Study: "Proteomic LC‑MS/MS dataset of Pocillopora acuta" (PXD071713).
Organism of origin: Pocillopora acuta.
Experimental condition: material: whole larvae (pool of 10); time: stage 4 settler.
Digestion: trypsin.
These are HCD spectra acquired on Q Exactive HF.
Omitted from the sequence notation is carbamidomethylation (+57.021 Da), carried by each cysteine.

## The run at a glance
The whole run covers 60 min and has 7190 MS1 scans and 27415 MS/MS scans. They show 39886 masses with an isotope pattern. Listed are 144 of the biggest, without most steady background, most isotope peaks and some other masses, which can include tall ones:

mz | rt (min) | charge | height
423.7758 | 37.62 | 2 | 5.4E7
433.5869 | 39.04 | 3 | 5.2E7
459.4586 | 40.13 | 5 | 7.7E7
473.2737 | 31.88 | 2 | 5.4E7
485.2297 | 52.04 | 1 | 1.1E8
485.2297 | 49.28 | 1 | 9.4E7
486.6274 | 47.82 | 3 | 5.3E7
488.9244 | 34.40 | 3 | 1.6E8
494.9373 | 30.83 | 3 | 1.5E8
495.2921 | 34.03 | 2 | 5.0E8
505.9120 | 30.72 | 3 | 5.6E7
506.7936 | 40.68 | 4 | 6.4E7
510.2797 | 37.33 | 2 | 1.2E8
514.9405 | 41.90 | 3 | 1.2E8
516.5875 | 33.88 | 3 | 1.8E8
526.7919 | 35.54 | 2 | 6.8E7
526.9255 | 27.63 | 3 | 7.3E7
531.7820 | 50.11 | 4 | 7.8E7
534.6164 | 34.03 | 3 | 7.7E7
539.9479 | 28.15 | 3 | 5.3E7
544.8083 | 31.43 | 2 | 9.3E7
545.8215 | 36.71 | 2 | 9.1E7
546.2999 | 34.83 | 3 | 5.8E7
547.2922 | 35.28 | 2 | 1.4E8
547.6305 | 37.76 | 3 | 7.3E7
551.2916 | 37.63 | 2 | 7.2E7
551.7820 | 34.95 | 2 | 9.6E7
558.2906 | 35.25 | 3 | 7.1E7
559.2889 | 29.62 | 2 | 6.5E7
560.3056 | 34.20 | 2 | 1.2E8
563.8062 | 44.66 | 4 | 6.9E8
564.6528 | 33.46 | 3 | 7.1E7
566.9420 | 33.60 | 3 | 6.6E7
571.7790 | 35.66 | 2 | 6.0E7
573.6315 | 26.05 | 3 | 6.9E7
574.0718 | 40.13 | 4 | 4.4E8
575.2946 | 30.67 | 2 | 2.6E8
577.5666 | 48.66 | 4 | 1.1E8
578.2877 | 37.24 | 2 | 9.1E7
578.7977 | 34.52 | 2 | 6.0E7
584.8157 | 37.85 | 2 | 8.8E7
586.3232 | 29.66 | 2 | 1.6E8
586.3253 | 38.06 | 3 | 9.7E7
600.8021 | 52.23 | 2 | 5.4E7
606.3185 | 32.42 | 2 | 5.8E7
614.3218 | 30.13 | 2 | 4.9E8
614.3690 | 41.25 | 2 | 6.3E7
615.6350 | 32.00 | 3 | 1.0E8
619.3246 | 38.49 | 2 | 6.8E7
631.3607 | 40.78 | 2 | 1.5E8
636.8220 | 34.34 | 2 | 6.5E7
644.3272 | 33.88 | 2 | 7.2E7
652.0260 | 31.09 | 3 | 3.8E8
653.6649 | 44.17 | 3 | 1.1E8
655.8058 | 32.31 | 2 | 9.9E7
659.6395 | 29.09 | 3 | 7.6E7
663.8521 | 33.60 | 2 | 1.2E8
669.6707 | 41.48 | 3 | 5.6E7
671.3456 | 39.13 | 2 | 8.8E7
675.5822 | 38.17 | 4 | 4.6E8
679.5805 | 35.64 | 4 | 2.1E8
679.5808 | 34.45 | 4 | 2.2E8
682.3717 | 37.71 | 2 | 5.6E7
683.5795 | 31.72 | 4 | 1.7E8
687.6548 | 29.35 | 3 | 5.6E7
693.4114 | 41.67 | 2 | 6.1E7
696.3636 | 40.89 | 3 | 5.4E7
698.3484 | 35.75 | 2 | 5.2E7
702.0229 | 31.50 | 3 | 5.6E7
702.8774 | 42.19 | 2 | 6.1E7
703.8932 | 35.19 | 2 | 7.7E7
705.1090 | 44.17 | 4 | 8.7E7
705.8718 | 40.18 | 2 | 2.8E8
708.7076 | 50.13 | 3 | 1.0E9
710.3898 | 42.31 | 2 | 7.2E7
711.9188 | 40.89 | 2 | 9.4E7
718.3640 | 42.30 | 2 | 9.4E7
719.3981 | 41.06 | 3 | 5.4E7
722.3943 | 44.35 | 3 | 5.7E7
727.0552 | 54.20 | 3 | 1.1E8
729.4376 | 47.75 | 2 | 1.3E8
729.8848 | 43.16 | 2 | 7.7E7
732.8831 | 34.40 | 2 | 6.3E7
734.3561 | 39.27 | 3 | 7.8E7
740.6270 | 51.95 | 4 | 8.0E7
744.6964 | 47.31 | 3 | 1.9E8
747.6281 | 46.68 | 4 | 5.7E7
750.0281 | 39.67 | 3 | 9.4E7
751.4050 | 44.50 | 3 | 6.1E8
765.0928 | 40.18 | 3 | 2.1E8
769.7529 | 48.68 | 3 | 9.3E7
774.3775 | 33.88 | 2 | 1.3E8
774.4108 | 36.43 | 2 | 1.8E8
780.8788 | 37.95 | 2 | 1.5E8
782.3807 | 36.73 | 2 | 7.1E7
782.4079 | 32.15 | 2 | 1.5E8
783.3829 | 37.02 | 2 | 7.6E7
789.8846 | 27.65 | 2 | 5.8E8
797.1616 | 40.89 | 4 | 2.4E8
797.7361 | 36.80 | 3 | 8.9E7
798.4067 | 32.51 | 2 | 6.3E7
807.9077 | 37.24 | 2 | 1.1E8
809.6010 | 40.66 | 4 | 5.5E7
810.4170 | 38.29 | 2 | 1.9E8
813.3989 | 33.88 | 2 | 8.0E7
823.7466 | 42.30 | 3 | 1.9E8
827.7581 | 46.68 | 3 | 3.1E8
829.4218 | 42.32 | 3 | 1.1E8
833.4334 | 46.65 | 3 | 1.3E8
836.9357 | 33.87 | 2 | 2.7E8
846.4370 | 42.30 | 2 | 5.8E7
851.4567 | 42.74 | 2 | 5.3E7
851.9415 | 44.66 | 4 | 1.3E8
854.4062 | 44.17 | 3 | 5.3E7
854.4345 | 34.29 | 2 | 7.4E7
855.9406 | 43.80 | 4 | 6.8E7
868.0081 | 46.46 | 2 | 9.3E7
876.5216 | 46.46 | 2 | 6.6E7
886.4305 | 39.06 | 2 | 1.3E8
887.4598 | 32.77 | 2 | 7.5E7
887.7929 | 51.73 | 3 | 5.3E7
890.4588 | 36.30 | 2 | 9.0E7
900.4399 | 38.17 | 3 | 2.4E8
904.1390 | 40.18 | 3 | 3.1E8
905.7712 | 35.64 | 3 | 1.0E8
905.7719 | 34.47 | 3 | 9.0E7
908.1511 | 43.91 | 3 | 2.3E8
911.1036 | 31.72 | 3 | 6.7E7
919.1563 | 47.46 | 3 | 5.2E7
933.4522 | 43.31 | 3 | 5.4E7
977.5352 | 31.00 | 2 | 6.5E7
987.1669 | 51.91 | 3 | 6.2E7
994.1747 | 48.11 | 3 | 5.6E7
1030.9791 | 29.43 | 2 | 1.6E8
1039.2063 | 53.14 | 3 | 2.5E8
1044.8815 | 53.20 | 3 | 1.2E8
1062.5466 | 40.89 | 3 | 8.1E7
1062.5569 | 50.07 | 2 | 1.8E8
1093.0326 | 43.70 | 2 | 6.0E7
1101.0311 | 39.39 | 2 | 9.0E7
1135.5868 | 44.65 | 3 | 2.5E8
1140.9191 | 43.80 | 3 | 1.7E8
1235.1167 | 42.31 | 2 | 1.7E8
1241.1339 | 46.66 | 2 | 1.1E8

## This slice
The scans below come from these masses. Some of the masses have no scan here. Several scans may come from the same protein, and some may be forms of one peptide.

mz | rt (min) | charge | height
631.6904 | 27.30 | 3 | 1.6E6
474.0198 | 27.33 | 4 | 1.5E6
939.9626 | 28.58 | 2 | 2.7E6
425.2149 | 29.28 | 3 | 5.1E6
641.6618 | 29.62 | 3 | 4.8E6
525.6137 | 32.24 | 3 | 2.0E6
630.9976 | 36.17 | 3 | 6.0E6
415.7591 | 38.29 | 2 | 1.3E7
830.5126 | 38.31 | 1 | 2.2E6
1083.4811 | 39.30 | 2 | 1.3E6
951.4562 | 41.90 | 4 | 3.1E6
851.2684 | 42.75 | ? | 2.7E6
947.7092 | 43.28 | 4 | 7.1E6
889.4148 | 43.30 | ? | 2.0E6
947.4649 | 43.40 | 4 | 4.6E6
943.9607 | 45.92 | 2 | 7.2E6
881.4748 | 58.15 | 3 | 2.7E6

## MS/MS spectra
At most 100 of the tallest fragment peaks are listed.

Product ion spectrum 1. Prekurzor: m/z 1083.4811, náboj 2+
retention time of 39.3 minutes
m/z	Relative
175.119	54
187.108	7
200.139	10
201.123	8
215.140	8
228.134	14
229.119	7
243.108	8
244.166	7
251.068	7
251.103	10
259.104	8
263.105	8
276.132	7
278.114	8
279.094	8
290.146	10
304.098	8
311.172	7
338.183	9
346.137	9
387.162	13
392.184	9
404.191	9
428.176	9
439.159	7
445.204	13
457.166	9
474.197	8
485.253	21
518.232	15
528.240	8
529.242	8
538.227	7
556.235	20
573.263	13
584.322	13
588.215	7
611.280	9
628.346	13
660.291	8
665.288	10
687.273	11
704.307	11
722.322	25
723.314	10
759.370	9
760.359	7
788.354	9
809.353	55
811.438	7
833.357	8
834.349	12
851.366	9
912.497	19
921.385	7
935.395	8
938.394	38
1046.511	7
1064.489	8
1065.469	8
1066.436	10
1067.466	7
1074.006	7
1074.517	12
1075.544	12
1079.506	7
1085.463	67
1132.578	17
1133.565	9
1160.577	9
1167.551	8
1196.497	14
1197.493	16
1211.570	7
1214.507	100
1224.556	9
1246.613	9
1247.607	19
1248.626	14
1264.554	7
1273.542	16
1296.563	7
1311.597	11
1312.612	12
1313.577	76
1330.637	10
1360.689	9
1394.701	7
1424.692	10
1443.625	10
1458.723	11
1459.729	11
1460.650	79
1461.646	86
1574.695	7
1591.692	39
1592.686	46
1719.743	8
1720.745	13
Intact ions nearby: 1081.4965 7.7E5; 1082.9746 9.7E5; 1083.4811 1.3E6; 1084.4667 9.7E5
Peaks accounted for: none
Best candidate: unidentified

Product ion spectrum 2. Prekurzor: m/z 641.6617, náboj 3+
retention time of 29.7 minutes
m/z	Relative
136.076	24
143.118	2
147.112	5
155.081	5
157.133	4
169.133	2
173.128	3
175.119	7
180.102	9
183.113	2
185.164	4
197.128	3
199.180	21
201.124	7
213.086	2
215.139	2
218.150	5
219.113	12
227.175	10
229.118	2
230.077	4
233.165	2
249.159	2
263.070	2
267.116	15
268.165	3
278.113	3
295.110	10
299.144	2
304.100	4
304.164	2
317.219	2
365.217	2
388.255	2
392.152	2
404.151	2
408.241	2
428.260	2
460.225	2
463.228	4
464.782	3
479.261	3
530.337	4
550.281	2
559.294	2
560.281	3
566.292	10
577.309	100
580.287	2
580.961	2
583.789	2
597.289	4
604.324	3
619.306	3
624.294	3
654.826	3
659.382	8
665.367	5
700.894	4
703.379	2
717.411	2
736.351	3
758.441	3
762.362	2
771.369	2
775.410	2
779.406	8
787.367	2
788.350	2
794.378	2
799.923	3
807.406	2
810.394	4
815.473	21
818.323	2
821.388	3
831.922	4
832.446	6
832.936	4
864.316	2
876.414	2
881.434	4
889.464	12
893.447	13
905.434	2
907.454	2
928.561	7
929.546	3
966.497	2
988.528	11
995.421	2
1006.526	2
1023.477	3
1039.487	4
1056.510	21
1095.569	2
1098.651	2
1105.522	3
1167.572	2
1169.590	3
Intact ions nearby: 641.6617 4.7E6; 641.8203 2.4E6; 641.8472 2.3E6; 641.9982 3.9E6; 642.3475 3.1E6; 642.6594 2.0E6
Peaks accounted for: 175.119 -> y1 +R, 530.337 -> y4 +LNK, 659.382 -> y5 +E, 758.441 -> y6 +V, 815.473 -> y7 +G, 408.241 -> y7^2, 928.561 -> y8 +L, 464.782 -> y8^2, 1098.651 -> y10 +GL, 700.894 -> y14^2, 831.922 -> y16^2 +DM[Oxidation], 905.434 -> y17^2 +M[Oxidation], 995.421 -> b10, 799.923 -> y16-CH4SO^2, 197.128 -> b2-CH4SO, 864.316 -> b9-H2O
Best candidate: IM[Oxidation]DM[Oxidation]GSGTGLLGVELNKR (prob. 0.90)

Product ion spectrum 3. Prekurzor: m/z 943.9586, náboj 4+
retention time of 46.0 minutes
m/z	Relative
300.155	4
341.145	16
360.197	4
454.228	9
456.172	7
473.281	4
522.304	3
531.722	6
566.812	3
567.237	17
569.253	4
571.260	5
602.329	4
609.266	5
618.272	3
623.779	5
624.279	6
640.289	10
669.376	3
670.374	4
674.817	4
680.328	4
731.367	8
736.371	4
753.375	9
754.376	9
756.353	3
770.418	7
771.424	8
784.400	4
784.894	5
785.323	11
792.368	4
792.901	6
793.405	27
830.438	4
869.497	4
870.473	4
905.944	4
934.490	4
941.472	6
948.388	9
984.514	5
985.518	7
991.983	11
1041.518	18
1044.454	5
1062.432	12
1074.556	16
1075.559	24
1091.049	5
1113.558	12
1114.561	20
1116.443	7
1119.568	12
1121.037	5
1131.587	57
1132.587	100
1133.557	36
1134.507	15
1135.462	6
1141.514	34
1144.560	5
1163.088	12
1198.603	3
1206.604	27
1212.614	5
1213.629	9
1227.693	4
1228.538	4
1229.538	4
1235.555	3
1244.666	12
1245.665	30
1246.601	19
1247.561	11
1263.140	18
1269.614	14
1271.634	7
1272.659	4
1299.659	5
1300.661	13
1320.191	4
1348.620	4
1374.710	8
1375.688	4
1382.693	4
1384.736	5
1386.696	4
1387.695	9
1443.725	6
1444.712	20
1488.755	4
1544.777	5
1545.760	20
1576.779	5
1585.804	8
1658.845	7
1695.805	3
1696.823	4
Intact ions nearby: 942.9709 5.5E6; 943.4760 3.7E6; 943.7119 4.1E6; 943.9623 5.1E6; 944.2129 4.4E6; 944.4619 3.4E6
Peaks accounted for: 1044.454 -> y8, 1141.514 -> y9 +P, 571.260 -> y9^2, 1269.614 -> y10 +K, 1382.693 -> y11 +I, 1576.779 -> y13 +GH, 905.944 -> y15^2 +AY, 941.472 -> y16^2 +A, 991.983 -> y17^2 +T, 1041.518 -> y18^2 +V, 1091.049 -> y19^2 +V, 1119.568 -> y20^2 +G, 1163.088 -> y21^2 +S, 1206.604 -> y22^2 +S, 1263.140 -> y23^2 +I, 785.323 -> b8, 948.388 -> b9 +Y, 1062.432 -> b10 +N, 1116.443 -> b11-NH3, 1228.538 -> b12-H2O, 1229.538 -> b12-NH3, 300.155 -> int. GIE, 569.253 -> int. PGIEDG
Best candidate: TPGIEDGDYNAIISSGVVTAAYGHIKPPAFYEMMR as its M+2 isotope (prob. 0.98)

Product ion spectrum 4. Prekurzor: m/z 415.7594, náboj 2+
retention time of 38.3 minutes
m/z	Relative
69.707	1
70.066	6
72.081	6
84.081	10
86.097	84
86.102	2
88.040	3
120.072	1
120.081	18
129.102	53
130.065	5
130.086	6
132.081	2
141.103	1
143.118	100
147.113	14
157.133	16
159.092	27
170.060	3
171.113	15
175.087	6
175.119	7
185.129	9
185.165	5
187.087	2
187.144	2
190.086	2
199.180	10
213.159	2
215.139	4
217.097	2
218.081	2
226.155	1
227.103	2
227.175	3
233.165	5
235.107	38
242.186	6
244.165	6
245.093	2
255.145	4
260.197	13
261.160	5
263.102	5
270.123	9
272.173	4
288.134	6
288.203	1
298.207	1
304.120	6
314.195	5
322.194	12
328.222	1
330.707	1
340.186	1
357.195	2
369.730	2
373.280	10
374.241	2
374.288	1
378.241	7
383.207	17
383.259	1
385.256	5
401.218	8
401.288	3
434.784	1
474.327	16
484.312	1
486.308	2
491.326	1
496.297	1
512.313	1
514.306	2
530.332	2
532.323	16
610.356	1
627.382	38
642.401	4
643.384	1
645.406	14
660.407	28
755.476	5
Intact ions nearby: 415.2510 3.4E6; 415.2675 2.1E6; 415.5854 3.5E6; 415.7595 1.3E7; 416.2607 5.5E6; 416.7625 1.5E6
Peaks accounted for: 147.113 -> y1 +K, 260.197 -> y2 +I, 373.280 -> y3 +L, 474.327 -> y4 +T, 660.407 -> y5 +W, 330.707 -> y5^2, 171.113 -> b2 +GL, 357.195 -> b3 +W, 129.102 -> y1-H2O, 130.086 -> y1-NH3, 242.186 -> y2-H2O, 642.401 -> y5-H2O, 643.384 -> y5-NH3, 322.194 -> y5-NH3^2, 755.476 -> y6-H2O, 378.241 -> y6-H2O^2, 143.118 -> a2, 187.144 -> int. TL-CO, 199.180 -> int. LI-CO, 215.139 -> int. TL, 227.175 -> int. LI, 270.123 -> int. WT-H2O, 288.134 -> int. WT, 328.222 -> int. TLI, 383.207 -> int. LWT-H2O, 401.218 -> int. LWT, 84.081 -> immonium K-NH3, 86.097 -> immonium L/I, 159.092 -> immonium W
Best candidate: GLWTLIK (prob. 0.98)

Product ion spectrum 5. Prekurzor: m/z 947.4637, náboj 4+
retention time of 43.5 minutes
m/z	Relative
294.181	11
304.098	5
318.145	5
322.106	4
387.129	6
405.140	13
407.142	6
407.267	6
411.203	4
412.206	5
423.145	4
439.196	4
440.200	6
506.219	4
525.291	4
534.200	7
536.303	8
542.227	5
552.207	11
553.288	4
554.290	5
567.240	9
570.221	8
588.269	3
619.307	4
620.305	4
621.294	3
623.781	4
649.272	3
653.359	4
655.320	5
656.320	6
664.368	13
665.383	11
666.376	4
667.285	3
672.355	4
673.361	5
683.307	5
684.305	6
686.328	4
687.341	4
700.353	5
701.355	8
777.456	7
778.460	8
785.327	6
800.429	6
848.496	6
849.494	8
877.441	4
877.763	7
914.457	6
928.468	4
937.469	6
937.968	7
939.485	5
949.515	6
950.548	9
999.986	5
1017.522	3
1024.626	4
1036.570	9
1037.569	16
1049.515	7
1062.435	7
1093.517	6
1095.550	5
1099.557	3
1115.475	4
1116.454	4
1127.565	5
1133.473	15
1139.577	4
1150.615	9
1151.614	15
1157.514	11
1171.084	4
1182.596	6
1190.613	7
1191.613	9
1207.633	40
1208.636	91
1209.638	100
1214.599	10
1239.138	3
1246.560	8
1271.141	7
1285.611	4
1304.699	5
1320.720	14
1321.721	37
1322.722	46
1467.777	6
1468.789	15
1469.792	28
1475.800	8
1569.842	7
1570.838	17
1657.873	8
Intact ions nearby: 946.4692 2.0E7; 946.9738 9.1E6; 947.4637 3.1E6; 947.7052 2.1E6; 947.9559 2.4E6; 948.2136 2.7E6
Peaks accounted for: 1157.514 -> y9, 1285.611 -> y10 +K, 999.986 -> y17^2, 1049.515 -> y18^2 +V, 1127.565 -> y20^2 +GV, 1171.084 -> y21^2 +S, 1214.599 -> y22^2 +S, 1271.141 -> y23^2 +I, 785.327 -> b8, 1062.435 -> b10 +YN, 1133.473 -> b11 +A, 1246.560 -> b12 +I, 877.441 -> b26^3, 1093.517 -> y9-CH4SO, 1017.522 -> y18-CH4SO^2, 1182.596 -> y22-CH4SO^2, 1239.138 -> y23-CH4SO^2, 1115.475 -> b11-H2O, 1116.454 -> b11-NH3
Best candidate: TPGIEDGDYNAIISSGVVTAAYGHIKPPAFYEM[Oxidation]MR (prob. 0.55); else TPGIEDGDYNAIISSGVVTAAYGHIKPPAFYEMM[Oxidation]R (prob. 0.35)

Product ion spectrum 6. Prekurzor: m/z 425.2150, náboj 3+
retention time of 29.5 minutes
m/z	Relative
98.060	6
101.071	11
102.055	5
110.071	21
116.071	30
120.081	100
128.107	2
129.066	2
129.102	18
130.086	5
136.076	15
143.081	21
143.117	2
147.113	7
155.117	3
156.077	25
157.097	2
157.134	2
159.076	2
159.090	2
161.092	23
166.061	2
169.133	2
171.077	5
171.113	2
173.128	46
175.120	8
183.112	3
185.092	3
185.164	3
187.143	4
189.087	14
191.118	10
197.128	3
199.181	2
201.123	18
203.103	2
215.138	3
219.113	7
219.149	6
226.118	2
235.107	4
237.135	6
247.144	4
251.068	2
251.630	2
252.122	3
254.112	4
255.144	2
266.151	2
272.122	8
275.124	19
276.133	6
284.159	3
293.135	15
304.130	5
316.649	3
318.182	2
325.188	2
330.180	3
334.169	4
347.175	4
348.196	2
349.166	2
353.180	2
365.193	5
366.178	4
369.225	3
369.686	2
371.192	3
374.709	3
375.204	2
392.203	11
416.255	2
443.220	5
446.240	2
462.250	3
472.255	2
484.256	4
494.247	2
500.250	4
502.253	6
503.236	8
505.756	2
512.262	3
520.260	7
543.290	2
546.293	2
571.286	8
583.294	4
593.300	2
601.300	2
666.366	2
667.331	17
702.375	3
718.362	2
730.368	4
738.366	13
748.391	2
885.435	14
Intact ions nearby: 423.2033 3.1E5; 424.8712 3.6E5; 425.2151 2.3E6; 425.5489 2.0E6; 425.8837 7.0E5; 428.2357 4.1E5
Peaks accounted for: 156.077 -> y1 +H, 293.135 -> y2 +H, 392.203 -> y3 +V, 520.260 -> y4 +Q, 667.331 -> y5 +F, 334.169 -> y5^2, 738.366 -> y6 +A, 369.686 -> y6^2, 885.435 -> y7 +F, 443.220 -> y7^2, 189.087 -> b2 +ST, 275.124 -> y2-H2O, 502.253 -> y4-H2O, 503.236 -> y4-NH3, 252.122 -> y4-NH3^2, 171.077 -> b2-H2O, 272.122 -> b3-H2O, 371.192 -> b4-H2O, 161.092 -> a2, 173.128 -> int. TV-CO, 183.112 -> int. TV-H2O, 185.092 -> int. TT-H2O, 191.118 -> int. FA-CO, 201.123 -> int. TV, 203.103 -> int. TT, 219.113 -> int. FA, 219.149 -> int. VF-CO, 237.135 -> int. VH, 247.144 -> int. VF, 276.133 -> int. FQ, 318.182 -> int. VFA, 365.193 -> int. QVH, 366.178 -> int. FAF, 375.204 -> int. FQV, 446.240 -> int. AFQV, 512.262 -> int. FQVH, 101.071 -> immonium Q, 110.071 -> immonium H, 120.081 -> immonium F
Best candidate: STTVFAFQVHH (prob. 0.99)

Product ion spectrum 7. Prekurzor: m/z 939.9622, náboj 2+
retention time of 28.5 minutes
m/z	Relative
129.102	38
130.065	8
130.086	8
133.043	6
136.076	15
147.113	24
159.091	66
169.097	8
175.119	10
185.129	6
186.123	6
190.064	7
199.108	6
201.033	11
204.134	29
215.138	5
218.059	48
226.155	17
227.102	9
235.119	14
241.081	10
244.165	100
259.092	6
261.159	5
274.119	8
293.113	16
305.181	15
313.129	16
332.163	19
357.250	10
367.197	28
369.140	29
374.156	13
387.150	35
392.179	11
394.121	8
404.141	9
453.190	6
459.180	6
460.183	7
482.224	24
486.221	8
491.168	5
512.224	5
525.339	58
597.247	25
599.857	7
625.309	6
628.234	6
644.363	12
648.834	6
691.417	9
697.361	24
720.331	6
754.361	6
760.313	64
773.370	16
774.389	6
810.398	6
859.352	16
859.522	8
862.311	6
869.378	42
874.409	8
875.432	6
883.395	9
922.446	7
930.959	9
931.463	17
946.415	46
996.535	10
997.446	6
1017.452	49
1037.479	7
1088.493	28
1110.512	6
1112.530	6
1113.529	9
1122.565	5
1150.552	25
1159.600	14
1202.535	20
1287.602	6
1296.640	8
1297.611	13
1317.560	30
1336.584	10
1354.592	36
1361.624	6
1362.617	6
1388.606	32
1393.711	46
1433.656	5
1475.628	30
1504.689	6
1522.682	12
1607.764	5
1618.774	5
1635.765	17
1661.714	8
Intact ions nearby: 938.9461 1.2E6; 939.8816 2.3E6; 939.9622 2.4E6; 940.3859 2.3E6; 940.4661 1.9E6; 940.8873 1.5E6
Peaks accounted for: 147.113 -> y1 +K, 244.165 -> y2 +P, 357.250 -> y3 +L, 525.339 -> y5 +PA, 996.535 -> y9, 1159.600 -> y10 +Y, 648.834 -> y11^2 +H, 1393.711 -> y12 +P, 697.361 -> y12^2, 259.092 -> b2 +EE, 387.150 -> b3 +Q, 486.221 -> b4 +V, 720.331 -> b6 +PH, 883.395 -> b7 +Y, 997.446 -> b8 +N, 1110.512 -> b9 +I, 1354.592 -> b11 +ED, 1522.682 -> b13 +PA, 1635.765 -> b14 +L, 129.102 -> y1-H2O, 130.086 -> y1-NH3, 226.155 -> y2-H2O, 241.081 -> b2-H2O, 369.140 -> b3-H2O, 1336.584 -> b11-H2O, 1607.764 -> a14, 930.959 -> p-H2O^2, 512.224 -> int. PHYN, 625.309 -> int. PHYNI, 136.076 -> immonium Y, 931.463 -> p-H2O^2 isotope
Best candidate: EEQVPHYNIEDPALPK (prob. 0.99)
Likely also present: GCWSADNAASVYDDYGK (2+, m/z 939.88): 204.134 -> y2, 218.059 -> b2, 367.197 -> y3, 404.141 -> b3, 482.224 -> y4, 491.168 -> b4, 597.247 -> y5, 760.313 -> y6, 862.311 -> b8, 946.415 -> y8, 1017.452 -> y9, 1088.493 -> y10, 1202.535 -> y11, 1317.560 -> y12, 1475.628 -> y14, 1661.714 -> y15

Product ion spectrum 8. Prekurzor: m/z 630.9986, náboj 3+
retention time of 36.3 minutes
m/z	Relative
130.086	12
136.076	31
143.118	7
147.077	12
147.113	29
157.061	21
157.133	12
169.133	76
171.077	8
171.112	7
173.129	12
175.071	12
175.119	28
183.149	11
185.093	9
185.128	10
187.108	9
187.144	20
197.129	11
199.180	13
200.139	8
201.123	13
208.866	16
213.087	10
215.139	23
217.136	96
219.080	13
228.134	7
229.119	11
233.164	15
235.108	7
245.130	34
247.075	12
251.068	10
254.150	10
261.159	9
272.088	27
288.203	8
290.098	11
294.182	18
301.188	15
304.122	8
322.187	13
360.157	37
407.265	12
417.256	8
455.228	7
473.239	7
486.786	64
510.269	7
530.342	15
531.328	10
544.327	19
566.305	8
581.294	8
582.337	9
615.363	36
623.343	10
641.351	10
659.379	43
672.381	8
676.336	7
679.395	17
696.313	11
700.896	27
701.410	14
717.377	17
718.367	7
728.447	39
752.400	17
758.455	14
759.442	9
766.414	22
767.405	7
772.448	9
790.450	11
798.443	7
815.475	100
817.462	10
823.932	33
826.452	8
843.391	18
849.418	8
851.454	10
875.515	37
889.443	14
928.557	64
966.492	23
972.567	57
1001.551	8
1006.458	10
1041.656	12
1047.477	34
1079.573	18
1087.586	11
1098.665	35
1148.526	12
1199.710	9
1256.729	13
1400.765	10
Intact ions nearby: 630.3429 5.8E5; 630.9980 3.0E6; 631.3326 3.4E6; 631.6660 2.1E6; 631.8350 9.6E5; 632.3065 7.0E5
Relative to scan 2, this peptide measures about 31.99 Da lighter. The peaks in common include that scan's y1, y4, y5, y6, y7, y8, y10 and y14^2. Moved by the same mass, divided by the ion's charge: that scan's y17^2 to 889.443.
Peaks accounted for: 175.119 -> y1 +R, 417.256 -> y3 +NK, 530.342 -> y4 +L, 659.379 -> y5 +E, 758.455 -> y6 +V, 815.475 -> y7 +G, 928.557 -> y8 +L, 1041.656 -> y9 +L, 1098.665 -> y10 +G, 1199.710 -> y11 +T, 1256.729 -> y12 +G, 672.381 -> y13^2 +S, 1400.765 -> y14 +G, 700.896 -> y14^2, 766.414 -> y15^2 +M, 823.932 -> y16^2 +D, 889.443 -> y17^2 +M, 245.130 -> b2 +IM, 360.157 -> b3 +D, 798.443 -> y7-NH3, 217.136 -> a2
Best candidate: IMDMGSGTGLLGVELNKR (prob. 0.99)

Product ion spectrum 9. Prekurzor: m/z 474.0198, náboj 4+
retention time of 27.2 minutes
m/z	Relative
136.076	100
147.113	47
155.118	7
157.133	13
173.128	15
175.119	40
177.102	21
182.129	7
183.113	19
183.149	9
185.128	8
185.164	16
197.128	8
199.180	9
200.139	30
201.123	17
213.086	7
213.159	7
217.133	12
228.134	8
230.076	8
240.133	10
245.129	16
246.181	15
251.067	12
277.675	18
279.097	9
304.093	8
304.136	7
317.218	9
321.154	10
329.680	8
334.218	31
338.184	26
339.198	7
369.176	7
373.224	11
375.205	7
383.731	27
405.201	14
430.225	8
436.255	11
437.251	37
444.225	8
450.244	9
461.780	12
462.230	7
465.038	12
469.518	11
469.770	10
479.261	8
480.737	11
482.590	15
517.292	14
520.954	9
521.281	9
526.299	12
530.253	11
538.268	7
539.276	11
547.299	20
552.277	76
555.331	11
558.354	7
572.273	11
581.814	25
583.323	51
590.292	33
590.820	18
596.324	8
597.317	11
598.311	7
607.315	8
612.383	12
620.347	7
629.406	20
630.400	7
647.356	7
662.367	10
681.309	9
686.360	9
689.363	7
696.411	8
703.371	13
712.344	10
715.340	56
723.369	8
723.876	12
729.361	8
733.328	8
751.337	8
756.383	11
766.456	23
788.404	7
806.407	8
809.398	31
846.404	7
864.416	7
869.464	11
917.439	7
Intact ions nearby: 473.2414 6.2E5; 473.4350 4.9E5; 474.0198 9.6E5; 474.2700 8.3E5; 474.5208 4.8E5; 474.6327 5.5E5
Peaks accounted for: 147.113 -> y1 +K, 246.181 -> y2 +V, 317.218 -> y3 +A, 558.354 -> y5 +QI, 629.406 -> y6 +A, 766.456 -> y7 +H, 383.731 -> y7^2, 461.780 -> y9^2 +GV, 526.299 -> y10^2 +E, 590.820 -> y11^2 +E, 647.356 -> y12^2 +I, 228.134 -> b2 +QV, 517.292 -> y10-H2O^2, 581.814 -> y11-H2O^2, 339.198 -> b3-NH3, 436.255 -> b4-NH3, 583.323 -> b5-NH3, 696.411 -> b6-NH3, 723.369 -> b13-H2O^2, 723.876 -> b13-NH3^2, 200.139 -> a2, 469.518 -> p-H2O^4, 469.770 -> p-NH3^4, 373.224 -> int. KPF, 450.244 -> int. HAQI
Best candidate: QVKPFIEEGVHAQIAVK (prob. 0.99)

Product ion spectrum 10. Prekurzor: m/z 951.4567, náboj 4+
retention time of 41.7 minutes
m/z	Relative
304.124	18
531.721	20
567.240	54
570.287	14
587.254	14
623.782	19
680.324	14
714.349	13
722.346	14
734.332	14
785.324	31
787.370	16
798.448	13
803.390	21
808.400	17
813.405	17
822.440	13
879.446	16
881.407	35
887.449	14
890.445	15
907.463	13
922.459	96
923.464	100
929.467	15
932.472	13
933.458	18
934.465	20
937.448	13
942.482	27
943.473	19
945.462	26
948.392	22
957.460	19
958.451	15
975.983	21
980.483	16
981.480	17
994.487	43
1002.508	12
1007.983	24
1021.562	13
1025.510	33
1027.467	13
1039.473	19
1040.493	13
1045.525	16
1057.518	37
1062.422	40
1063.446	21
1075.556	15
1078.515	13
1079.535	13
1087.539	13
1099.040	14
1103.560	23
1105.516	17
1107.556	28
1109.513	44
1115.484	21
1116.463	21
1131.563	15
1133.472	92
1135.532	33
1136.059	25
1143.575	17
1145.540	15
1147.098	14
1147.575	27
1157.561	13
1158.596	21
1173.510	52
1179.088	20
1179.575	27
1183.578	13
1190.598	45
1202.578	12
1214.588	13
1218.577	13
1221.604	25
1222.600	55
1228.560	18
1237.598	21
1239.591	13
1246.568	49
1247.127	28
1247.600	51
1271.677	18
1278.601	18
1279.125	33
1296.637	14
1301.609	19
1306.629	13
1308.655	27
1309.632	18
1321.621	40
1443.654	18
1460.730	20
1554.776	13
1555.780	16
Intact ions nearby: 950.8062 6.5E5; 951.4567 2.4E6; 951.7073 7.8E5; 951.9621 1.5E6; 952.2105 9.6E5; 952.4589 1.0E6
Peaks accounted for: 1173.510 -> y9, 587.254 -> y9^2, 1301.609 -> y10 +K, 957.460 -> y16^2, 1007.983 -> y17^2 +T, 1057.518 -> y18^2 +V, 1179.088 -> y21^2 +SGV, 1222.600 -> y22^2 +S, 1279.125 -> y23^2 +I, 1145.540 -> y31^3, 785.324 -> b8, 948.392 -> b9 +Y, 1062.422 -> b10 +N, 1133.472 -> b11 +A, 1246.568 -> b12 +I, 1109.513 -> y9-CH4SO, 975.983 -> y17-CH4SO^2, 1190.598 -> y22-CH4SO^2, 1115.484 -> b11-H2O, 1116.463 -> b11-NH3, 1228.560 -> b12-H2O, 1306.629 -> b26-H2O^2
Best candidate: TPGIEDGDYNAIISSGVVTAAYGHIKPPAFYEM[Oxidation]M[Oxidation]R (prob. 0.90)

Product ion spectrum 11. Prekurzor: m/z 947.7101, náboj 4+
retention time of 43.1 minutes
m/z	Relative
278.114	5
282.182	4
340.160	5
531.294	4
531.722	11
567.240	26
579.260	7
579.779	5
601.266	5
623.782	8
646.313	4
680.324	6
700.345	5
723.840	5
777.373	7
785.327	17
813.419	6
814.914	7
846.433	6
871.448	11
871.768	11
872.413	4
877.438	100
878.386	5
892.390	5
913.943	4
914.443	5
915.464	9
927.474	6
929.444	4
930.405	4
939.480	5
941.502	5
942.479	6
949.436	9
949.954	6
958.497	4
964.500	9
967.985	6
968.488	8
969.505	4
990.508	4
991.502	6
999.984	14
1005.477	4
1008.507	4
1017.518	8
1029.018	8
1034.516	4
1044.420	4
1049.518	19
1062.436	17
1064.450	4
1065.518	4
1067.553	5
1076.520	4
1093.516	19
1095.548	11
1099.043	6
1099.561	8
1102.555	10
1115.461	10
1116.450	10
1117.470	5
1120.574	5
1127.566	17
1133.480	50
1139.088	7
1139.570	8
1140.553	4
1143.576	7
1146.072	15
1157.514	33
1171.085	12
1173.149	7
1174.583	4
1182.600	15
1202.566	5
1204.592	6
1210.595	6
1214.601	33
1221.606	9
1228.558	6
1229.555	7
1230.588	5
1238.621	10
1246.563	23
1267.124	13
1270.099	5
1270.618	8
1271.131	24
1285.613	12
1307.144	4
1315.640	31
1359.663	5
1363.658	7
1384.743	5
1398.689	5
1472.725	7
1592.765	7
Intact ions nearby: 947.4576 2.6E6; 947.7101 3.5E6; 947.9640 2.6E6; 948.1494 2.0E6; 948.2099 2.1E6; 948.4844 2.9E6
Peaks accounted for: 1157.514 -> y9, 579.260 -> y9^2, 1285.613 -> y10 +K, 1398.689 -> y11 +I, 1592.765 -> y13 +GH, 913.943 -> y15^2 +AY, 999.984 -> y17^2 +TA, 1049.518 -> y18^2 +V, 1099.043 -> y19^2 +V, 1127.566 -> y20^2 +G, 1171.085 -> y21^2 +S, 1214.601 -> y22^2 +S, 1271.131 -> y23^2 +I, 785.327 -> b8, 1062.436 -> b10 +YN, 1133.480 -> b11 +A, 1246.563 -> b12 +I, 1359.663 -> b13 +I, 1315.640 -> b26^2, 877.438 -> b26^3, 1093.516 -> y9-CH4SO, 1221.606 -> y10-CH4SO, 967.985 -> y17-CH4SO^2, 1017.518 -> y18-CH4SO^2, 1182.600 -> y22-CH4SO^2, 1044.420 -> b10-H2O, 1115.461 -> b11-H2O, 1116.450 -> b11-NH3, 1228.558 -> b12-H2O, 1229.555 -> b12-NH3, 1307.144 -> b26-NH3^2, 278.114 -> int. YN, 914.443 -> y15^2 isotope, 968.488 -> y17-CH4SO^2 isotope
Best candidate: TPGIEDGDYNAIISSGVVTAAYGHIKPPAFYEM[Oxidation]MR as its M+1 isotope (prob. 0.50); else TPGIEDGDYNAIISSGVVTAAYGHIKPPAFYEMM[Oxidation]R as its M+1 isotope (prob. 0.35)

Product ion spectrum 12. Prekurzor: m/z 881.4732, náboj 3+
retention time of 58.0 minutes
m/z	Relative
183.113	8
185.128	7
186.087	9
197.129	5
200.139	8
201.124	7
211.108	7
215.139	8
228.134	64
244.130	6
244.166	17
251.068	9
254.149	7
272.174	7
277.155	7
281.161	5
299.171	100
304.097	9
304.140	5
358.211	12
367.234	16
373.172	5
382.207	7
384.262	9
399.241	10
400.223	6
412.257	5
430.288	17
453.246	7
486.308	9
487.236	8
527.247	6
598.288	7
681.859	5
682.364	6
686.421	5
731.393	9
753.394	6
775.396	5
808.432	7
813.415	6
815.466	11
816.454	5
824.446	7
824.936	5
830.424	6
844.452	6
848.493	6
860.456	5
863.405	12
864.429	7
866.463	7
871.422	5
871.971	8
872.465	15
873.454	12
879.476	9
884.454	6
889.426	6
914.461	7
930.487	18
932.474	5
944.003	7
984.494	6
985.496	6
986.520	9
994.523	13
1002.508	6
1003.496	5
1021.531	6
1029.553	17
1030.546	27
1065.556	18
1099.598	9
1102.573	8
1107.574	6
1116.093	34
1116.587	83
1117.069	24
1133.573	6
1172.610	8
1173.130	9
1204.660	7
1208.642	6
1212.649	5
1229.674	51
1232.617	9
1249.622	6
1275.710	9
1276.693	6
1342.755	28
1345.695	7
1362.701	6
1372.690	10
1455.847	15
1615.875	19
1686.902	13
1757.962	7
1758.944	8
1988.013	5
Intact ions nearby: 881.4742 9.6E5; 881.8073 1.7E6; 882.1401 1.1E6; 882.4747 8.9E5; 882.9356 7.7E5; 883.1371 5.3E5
Peaks accounted for: 244.166 -> y2 +PK, 358.211 -> y3 +N, 486.308 -> y4 +K, 686.421 -> y6 +TV, 815.466 -> y7 +E, 930.487 -> y8 +D, 1029.553 -> y9 +V, 1116.587 -> y10 +S, 1229.674 -> y11 +L, 1342.755 -> y12 +I, 1455.847 -> y13 +L, 1615.875 -> y14 +C, 808.432 -> y14^2, 1686.902 -> y15 +A, 1757.962 -> y16 +A, 879.476 -> y16^2, 944.003 -> y17^2 +E, 1988.013 -> y18 +T, 994.523 -> y18^2, 1065.556 -> y20^2 +AA, 1116.093 -> y21^2 +T, 1172.610 -> y22^2 +I, 228.134 -> b2 +IN, 299.171 -> b3 +A, 412.257 -> b4 +I, 1212.649 -> y11-NH3, 1021.531 -> y19-NH3^2, 1107.574 -> y21-NH3^2, 211.108 -> b2-NH3, 281.161 -> b3-H2O, 200.139 -> a2, 384.262 -> a4, 183.113 -> int. LS-H2O, 185.128 -> int. AI, 186.087 -> int. NA, 197.129 -> int. IT-H2O, 201.124 -> int. LS, 215.139 -> int. IT, 244.130 -> int. TAA, 373.172 -> int. AATE
Best candidate: INAITAATEAACLILSVDETVKNPK (prob. 0.99)

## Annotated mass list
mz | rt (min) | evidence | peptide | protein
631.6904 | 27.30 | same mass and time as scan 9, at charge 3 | QVKPFIEEGVHAQIAVK | T-complex protein 1 subunit eta (A0A3M6U6W6)
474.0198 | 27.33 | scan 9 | QVKPFIEEGVHAQIAVK | T-complex protein 1 subunit eta (A0A3M6U6W6)
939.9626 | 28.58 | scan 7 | EEQVPHYNIEDPALPK | Methyltransferase domain-containing protein (A0AAU9XG56)
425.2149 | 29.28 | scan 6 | STTVFAFQVHH | Methyltransferase domain-containing protein (A0AAU9XG56)
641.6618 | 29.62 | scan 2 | IM[Oxidation]DM[Oxidation]GSGTGLLGVELNKR | Methyltransferase domain-containing protein (A0AAU9XG56)
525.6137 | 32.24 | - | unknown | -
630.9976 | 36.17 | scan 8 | IMDMGSGTGLLGVELNKR | Methyltransferase domain-containing protein (A0AAU9XG56)
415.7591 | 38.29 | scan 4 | GLWTLIK | Methyltransferase domain-containing protein (A0AAU9XG56)
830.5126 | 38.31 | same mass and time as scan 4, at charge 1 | GLWTLIK | Methyltransferase domain-containing protein (A0AAU9XG56)
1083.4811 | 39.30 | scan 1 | unknown | -
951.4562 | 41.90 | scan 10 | TPGIEDGDYNAIISSGVVTAAYGHIKPPAFYEM[Oxidation]M[Oxidation]R | a variant or close relative of Methyltransferase domain-containing protein (A0AAU9XG56)
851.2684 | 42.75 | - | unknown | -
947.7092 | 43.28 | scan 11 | TPGIEDGDYNAIISSGVVTAAYGHIKPPAFYEM[Oxidation]MR as its M+1 isotope (site uncertain) | a variant or close relative of Methyltransferase domain-containing protein (A0AAU9XG56)
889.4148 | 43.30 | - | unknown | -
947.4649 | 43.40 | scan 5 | TPGIEDGDYNAIISSGVVTAAYGHIKPPAFYEM[Oxidation]MR (site uncertain) | a variant or close relative of Methyltransferase domain-containing protein (A0AAU9XG56)
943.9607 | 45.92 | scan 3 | TPGIEDGDYNAIISSGVVTAAYGHIKPPAFYEMMR as its M+2 isotope | a variant or close relative of Methyltransferase domain-containing protein (A0AAU9XG56)
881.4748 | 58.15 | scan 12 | INAITAATEAACLILSVDETVKNPK | T-complex protein 1 subunit eta (A0A3M6U6W6)

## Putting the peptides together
- Scans 2, 3, 4, 5, 6, 7, 8, 10 and 11: 5 peptides of Methyltransferase domain-containing protein (PMEA_00023364, A0AAU9XG56, Pocillopora meandrina) or of its close relatives.
- Scans 9 and 12: 2 peptides of T-complex protein 1 subunit eta (pdam_00014455, A0A3M6U6W6, Pocillopora damicornis). These scans cover residues 107-123 and 500-524 of its 542 residues.